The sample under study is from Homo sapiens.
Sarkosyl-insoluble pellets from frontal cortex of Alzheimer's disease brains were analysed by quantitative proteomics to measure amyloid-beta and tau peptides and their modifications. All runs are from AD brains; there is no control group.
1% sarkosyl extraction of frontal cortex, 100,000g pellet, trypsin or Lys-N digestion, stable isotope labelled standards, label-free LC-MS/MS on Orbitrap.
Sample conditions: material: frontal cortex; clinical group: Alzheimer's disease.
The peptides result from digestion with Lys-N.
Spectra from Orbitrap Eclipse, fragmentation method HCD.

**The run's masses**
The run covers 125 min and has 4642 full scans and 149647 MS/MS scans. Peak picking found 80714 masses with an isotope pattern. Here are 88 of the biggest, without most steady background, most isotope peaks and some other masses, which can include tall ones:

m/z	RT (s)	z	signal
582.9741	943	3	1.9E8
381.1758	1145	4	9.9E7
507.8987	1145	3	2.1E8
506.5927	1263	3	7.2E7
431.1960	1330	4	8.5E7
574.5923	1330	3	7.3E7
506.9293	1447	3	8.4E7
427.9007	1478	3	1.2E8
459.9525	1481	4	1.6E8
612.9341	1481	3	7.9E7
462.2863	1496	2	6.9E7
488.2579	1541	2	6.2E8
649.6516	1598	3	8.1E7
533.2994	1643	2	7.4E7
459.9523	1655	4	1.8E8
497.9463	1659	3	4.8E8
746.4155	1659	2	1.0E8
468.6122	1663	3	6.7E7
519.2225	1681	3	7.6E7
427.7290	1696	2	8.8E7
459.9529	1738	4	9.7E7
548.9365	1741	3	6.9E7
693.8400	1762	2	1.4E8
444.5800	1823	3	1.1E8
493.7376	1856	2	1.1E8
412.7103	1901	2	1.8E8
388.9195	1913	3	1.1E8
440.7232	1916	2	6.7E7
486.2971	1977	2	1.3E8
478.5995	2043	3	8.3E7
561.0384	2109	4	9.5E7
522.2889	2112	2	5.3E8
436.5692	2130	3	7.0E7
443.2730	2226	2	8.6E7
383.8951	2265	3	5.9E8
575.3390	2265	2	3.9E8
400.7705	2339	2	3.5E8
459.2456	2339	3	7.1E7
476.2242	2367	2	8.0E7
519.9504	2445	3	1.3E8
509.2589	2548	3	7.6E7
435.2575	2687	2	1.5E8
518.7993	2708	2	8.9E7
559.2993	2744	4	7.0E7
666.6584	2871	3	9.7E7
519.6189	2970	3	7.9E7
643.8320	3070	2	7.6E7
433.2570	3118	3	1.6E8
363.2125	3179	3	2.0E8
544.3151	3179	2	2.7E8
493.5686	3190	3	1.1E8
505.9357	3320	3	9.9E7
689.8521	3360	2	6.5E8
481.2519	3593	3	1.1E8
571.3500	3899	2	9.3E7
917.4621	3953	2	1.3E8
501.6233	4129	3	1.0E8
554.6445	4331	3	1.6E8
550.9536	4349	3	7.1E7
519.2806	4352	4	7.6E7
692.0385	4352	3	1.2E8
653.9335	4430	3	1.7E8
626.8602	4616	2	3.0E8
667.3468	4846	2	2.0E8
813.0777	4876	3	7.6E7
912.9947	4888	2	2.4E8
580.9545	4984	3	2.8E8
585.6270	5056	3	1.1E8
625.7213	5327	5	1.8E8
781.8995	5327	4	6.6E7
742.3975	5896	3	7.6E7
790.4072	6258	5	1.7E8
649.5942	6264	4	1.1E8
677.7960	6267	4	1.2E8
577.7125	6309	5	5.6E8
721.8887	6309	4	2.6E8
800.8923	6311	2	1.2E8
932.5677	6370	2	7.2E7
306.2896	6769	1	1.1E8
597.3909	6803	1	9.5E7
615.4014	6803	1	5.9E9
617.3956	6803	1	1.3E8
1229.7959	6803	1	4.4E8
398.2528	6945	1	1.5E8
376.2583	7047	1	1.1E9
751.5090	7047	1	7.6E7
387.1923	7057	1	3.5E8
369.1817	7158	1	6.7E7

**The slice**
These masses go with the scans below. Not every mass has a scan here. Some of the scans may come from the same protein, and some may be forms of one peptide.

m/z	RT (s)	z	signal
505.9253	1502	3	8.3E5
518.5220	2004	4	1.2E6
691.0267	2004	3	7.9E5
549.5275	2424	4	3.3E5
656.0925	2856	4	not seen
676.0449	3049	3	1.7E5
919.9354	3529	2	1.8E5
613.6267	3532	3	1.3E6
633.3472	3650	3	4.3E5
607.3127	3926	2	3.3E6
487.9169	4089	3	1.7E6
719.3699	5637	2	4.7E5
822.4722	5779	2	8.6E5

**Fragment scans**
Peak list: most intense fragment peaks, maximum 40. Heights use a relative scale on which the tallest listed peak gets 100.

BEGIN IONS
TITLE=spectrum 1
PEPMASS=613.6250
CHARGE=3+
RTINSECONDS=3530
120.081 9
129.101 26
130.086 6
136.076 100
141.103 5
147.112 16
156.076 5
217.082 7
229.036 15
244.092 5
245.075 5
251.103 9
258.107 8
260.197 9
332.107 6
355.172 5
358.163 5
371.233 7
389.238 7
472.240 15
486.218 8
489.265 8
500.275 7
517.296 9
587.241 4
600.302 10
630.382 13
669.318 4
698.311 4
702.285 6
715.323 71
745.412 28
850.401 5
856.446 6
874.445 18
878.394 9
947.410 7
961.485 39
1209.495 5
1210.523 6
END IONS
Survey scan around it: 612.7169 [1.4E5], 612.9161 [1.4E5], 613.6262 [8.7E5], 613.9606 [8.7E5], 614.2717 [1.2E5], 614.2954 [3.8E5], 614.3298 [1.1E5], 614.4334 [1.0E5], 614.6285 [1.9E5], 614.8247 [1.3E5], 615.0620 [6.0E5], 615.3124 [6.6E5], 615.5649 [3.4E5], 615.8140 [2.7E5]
Call: KEDVQDYSEDLQEIK [99%]
Source protein: Mitochondrial proton/calcium exchanger protein (LETM1, O95202)
Explained peaks: y1-H2O+ = 129.101 | y1-NH3+ = 130.086 | imm. Y = 136.076 | y1+ = 147.112 | int. SE = 217.082 | int. QD = 244.092 | int. ED = 245.075 | int. YS = 251.103 | int. QE = 258.107 | y2+ = 260.197 | int. SED = 332.107 | b6++ = 358.163 | y3-H2O+ = 371.233 | y3+ = 389.238 | b4+ = 472.240 | int. EDLQ = 486.218 | y4-NH3+ = 500.275 | y4+ = 517.296 | b5+ = 600.302 | y5+ = 630.382 | b6-NH3+ = 698.311 | b6+ = 715.323 | y6+ = 745.412 | y7-H2O+ = 856.446 | y7+ = 874.445 | b7+ = 878.394 | b8-H2O+ = 947.410 | y8+ = 961.485 | b10+ = 1209.495

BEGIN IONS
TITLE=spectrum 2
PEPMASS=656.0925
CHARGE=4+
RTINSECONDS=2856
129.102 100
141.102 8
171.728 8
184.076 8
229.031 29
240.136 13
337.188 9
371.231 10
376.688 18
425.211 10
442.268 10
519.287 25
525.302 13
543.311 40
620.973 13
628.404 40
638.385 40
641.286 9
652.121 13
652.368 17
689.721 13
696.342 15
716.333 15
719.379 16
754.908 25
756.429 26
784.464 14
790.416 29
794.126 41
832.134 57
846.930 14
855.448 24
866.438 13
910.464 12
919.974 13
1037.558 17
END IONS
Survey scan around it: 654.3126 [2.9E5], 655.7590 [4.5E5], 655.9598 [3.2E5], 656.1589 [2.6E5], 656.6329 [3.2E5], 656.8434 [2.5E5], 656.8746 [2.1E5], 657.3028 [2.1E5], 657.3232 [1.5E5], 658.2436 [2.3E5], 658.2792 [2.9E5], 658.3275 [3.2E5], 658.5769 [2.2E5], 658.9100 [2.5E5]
Call: KLEATLQEEAAIQQEHREKELQ [90%]
Source protein: Mitochondrial proton/calcium exchanger protein (LETM1, O95202)
Explained peaks: b3+ = 371.231 | b4+ = 442.268 | b5-H2O+ = 525.302 | b5+ = 543.311 | b6-H2O+ = 638.385 | y11++ = 719.379 | y12++ = 754.908 | b7+ = 784.464 | y13++ = 790.416 | b16++ = 910.464

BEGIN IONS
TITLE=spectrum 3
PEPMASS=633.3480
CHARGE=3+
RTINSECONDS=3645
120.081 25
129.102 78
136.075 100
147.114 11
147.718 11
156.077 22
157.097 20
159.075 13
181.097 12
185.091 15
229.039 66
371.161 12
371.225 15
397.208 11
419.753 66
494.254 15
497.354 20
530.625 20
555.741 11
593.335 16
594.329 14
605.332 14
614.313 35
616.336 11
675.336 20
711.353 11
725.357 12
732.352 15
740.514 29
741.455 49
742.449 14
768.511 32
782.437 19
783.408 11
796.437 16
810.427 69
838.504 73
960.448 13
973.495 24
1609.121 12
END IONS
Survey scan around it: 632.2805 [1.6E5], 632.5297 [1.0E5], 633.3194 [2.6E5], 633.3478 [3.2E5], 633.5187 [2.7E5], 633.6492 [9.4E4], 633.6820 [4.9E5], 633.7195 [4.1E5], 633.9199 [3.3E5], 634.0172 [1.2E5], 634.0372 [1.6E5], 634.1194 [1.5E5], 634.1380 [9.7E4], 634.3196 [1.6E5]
Call: KLEEGGPVYSPPAEVVVK [90%]
Source protein: Mitochondrial proton/calcium exchanger protein (LETM1, O95202)
Explained peaks: y1-H2O+ = 129.102 | imm. Y = 136.075 | y1+ = 147.114 | int. SP-CO = 157.097 | int. SP = 185.091 | b3+ = 371.225 | b8-NH3++ = 397.208 | y8++ = 419.753 | y11++ = 594.329 | b6+ = 614.313 | b7+ = 711.353 | y7+ = 741.455 | a8+ = 782.437 | b8+ = 810.427 | y8+ = 838.504 | b9+ = 973.495

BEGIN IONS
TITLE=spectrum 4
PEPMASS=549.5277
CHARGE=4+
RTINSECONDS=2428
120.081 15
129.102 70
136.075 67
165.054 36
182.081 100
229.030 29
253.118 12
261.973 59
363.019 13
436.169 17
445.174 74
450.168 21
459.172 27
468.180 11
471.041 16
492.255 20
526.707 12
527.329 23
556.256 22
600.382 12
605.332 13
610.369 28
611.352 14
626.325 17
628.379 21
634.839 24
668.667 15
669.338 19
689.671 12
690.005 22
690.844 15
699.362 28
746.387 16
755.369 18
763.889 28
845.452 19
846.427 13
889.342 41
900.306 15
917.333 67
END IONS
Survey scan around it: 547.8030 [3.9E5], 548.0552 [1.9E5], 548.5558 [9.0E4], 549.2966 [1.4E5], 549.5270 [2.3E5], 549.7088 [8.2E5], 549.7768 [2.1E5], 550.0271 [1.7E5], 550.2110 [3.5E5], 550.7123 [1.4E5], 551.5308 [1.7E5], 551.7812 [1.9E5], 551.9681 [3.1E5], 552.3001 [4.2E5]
Call: KIRETGERPSNEEIM(+15.99)RFS [90%]
Source protein: Mitochondrial proton/calcium exchanger protein (LETM1, O95202)
Explained peaks: imm. F = 120.081 | y2+ = 253.118 | y4-CH4SO+ = 492.255 | b4+ = 527.329 | y4+ = 556.256 | a5+ = 600.382 | b5-H2O+ = 610.369 | b5-NH3+ = 611.352 | b11-NH3++ = 626.325 | b5+ = 628.379 | b11++ = 634.839 | y5+ = 669.338 | y17+++ = 689.671 | y17+++ 13C = 690.005 | b12-NH3++ = 690.844 | b12++ = 699.362 | b13-NH3++ = 755.369 | b13++ = 763.889

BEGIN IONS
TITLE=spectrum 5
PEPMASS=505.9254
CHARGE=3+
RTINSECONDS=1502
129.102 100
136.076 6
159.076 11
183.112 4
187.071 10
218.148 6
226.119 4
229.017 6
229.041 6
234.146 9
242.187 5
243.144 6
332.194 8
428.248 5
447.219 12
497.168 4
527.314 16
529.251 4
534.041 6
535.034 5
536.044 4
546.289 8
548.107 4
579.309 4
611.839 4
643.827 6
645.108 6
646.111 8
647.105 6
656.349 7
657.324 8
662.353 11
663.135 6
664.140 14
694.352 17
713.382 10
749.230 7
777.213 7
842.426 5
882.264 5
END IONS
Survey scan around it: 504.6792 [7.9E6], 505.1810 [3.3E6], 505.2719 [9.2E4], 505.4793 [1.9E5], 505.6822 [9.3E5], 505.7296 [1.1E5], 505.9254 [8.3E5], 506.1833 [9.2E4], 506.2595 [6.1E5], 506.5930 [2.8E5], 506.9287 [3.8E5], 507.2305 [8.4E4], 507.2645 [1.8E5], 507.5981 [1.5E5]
Call: KVAEVEGEQVDNKA [99%]
Source protein: Mitochondrial proton/calcium exchanger protein (LETM1, O95202)
Explained peaks: y2+ = 218.148 | y3+ = 332.194 | b4+ = 428.248 | y4+ = 447.219 | b5+ = 527.314 | y5+ = 546.289 | b6+ = 656.349 | y6-NH3+ = 657.324 | y13++ = 694.352 | b7+ = 713.382 | b8+ = 842.426

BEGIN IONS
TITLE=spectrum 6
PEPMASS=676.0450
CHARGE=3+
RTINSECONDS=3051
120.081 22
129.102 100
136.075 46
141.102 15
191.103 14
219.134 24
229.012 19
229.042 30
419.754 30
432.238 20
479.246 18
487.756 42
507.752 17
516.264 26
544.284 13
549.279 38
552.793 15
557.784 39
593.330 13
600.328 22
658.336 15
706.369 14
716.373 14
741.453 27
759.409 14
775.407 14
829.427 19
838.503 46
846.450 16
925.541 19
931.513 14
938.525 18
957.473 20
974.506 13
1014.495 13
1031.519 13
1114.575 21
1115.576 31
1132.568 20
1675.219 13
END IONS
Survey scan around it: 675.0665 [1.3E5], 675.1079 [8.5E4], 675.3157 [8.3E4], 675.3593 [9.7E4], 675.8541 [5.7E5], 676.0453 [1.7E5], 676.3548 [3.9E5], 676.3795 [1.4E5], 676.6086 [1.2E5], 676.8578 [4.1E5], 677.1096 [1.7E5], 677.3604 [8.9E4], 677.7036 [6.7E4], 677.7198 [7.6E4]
Against scan 3, the neutral mass is about 128.09 Da heavier. Shared peaks include that scan's y7+, y8+ and y8++. Shifted by that mass: scan 3's b8+ to 938.525 (b9+ here).
Call: KKLEEGGPVYSPPAEVVVK [90%]
Source protein: Mitochondrial proton/calcium exchanger protein (LETM1, O95202)
Explained peaks: b2++ = 129.102 | imm. Y = 136.075 | y8++ = 419.754 | int. PPAEVV = 593.330 | y7+ = 741.453 | y8+ = 838.503 | y9+ = 925.541 | b18-H2O++ = 931.513 | b9+ = 938.525

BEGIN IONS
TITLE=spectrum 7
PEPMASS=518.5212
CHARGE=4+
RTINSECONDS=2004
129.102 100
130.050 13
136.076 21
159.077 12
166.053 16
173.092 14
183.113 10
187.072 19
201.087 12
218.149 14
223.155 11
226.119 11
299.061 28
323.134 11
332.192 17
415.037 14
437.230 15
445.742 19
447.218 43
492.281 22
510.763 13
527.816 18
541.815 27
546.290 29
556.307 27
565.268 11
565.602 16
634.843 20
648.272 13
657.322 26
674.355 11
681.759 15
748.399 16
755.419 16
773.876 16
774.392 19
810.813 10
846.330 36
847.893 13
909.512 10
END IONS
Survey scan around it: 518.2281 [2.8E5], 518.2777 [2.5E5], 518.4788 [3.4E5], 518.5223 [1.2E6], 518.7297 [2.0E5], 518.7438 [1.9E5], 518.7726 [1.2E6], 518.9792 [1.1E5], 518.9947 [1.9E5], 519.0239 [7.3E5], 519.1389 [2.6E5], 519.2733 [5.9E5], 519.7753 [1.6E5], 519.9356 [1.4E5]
Against scan 5, this peptide measures about 555.30 Da heavier. Shared peaks include scan 5's y2+, y3+, y4+ and y5+.
Call: KEAQVKVAEVEGEQVDNKA [99%]
Source protein: Mitochondrial proton/calcium exchanger protein (LETM1, O95202)
Explained peaks: y2+ = 218.149 | y3+ = 332.192 | y4+ = 447.218 | b9++ = 492.281 | b10++ = 541.815 | y5+ = 546.290 | b5+ = 556.307 | b12++ = 634.843 | y6-NH3+ = 657.322 | y6+ = 674.355

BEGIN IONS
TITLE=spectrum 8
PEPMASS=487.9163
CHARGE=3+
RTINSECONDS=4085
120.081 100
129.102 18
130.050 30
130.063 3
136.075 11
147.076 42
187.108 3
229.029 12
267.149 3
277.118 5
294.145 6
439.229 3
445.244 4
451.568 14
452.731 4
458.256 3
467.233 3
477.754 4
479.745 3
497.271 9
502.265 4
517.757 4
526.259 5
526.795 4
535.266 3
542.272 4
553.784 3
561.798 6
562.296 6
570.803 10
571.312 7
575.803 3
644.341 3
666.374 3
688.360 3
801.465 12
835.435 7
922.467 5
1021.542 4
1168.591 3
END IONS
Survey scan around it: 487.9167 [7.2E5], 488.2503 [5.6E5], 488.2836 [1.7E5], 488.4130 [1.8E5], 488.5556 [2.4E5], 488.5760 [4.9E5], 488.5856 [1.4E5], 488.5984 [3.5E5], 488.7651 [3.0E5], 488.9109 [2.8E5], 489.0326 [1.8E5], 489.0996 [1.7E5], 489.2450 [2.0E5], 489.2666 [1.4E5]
Call: KGSATKDFSVFFQ [99%]
Source protein: Mitochondrial proton/calcium exchanger protein (LETM1, O95202)
Explained peaks: imm. F = 120.081 | y1-NH3+ = 130.050 | y1+ = 147.076 | int. SV = 187.108 | y2-NH3+ = 277.118 | y2+ = 294.145 | b5+ = 445.244 | b9-H2O++ = 452.731 | b10-H2O++ = 502.265 | b11-H2O++ = 575.803 | b7+ = 688.360 | b8+ = 835.435 | b9+ = 922.467 | b10+ = 1021.542 | b11+ = 1168.591

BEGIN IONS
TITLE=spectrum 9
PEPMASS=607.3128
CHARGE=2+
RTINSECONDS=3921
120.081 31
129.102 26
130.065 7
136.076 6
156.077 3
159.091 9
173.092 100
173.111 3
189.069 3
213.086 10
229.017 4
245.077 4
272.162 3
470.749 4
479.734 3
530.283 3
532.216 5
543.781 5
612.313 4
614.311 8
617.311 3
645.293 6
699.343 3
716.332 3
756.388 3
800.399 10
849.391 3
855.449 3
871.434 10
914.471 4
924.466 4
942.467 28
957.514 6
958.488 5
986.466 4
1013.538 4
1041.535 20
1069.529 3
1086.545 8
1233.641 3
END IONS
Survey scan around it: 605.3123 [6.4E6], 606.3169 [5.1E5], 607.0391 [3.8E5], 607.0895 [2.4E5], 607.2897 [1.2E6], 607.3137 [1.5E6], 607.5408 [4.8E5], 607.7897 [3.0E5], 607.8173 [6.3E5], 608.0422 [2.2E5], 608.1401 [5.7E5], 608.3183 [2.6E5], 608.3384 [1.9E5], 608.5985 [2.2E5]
Call: KDSPSVWAAVPG [90%]
Source protein: Profilin-1 (PFN1, P07737)
Explained peaks: imm. W = 159.091 | y2+ = 173.092 | y3+ = 272.162 | int. PSVWAA = 612.313 | b6+ = 614.311 | b7+ = 800.399 | b8+ = 871.434 | a9+ = 914.471 | b9-H2O+ = 924.466 | b9+ = 942.467 | a10+ = 1013.538 | b10+ = 1041.535

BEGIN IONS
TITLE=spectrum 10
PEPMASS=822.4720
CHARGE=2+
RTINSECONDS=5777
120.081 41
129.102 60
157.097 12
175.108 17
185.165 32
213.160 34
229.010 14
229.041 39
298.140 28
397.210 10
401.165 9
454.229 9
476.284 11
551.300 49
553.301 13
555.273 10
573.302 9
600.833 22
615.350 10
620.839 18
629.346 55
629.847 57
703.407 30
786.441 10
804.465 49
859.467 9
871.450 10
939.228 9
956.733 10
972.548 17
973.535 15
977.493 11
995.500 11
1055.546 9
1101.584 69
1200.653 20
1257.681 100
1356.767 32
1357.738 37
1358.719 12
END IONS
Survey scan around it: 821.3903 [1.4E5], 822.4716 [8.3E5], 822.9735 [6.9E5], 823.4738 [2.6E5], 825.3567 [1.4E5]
Call: KTFVNITPAEVGVLVG [99%]
Source protein: Profilin-1 (PFN1, P07737)
Explained peaks: imm. F = 120.081 | y2-H2O+ = 157.097 | y2+ = 175.108 | int. VL-CO = 185.165 | int. VL = 213.160 | int. PAE = 298.140 | int. PAEV = 397.210 | int. PAEVG = 454.229 | b4+ = 476.284 | b10++ = 551.300 | b5-NH3+ = 573.302 | b11++ = 600.833 | b12-NH3++ = 620.839 | b12++ = 629.346 | b12++ 13C = 629.847 | b6+ = 703.407 | b7-H2O+ = 786.441 | b7+ = 804.465 | b9+ = 972.548 | b10+ = 1101.584 | b11+ = 1200.653 | b12+ = 1257.681 | b13+ = 1356.767

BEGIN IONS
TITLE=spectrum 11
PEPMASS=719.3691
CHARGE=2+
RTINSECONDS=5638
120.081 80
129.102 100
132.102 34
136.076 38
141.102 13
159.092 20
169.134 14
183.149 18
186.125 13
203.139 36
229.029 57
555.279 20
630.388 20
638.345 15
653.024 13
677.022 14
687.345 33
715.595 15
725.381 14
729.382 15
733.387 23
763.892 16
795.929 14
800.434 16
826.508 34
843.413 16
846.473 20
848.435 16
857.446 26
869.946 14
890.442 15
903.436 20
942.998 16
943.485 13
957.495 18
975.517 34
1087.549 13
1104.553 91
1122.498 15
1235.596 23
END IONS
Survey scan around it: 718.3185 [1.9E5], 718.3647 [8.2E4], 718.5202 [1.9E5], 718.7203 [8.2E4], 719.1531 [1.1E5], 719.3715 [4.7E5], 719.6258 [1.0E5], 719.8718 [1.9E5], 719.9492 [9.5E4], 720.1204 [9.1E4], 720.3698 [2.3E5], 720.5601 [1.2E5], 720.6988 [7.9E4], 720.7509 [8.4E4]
Call: KFLQDTIEEMAL [99%]
Source protein: Mitochondrial proton/calcium exchanger protein (LETM1, O95202)
Explained peaks: imm. F = 120.081 | y1+ = 132.102 | y2+ = 203.139 | y6-H2O+ = 687.345 | b6+ = 733.387 | b7+ = 846.473 | b8-H2O+ = 957.495 | b8+ = 975.517 | b9+ = 1104.553 | b10+ = 1235.596

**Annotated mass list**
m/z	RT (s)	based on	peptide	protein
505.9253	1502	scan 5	KVAEVEGEQVDNKA	LETM1
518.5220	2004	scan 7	KEAQVKVAEVEGEQVDNKA	LETM1
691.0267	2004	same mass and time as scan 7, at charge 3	KEAQVKVAEVEGEQVDNKA	LETM1
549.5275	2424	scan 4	KIRETGERPSNEEIM(+15.99)RFS	LETM1
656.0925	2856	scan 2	KLEATLQEEAAIQQEHREKELQ	LETM1
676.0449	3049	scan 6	KKLEEGGPVYSPPAEVVVK	LETM1
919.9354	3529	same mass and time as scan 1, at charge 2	KEDVQDYSEDLQEIK	LETM1
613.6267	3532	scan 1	KEDVQDYSEDLQEIK	LETM1
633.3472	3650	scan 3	KLEEGGPVYSPPAEVVVK	LETM1
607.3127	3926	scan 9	KDSPSVWAAVPG	PFN1
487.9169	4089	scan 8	KGSATKDFSVFFQ	LETM1
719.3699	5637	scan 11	KFLQDTIEEMAL	LETM1
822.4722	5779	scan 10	KTFVNITPAEVGVLVG	PFN1

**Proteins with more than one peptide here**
- Scans 1, 2, 3, 4, 5, 6, 7, 8 and 11: 9 peptides of Mitochondrial proton/calcium exchanger protein (LETM1, O95202). These scans cover residues 132-150, 262-273, 279-309, 446-486 and 573-587 of its 739 residues.
- Scans 9 and 10: 2 peptides of Profilin-1 (PFN1, P07737). These scans cover residues 26-53 of its 140 residues.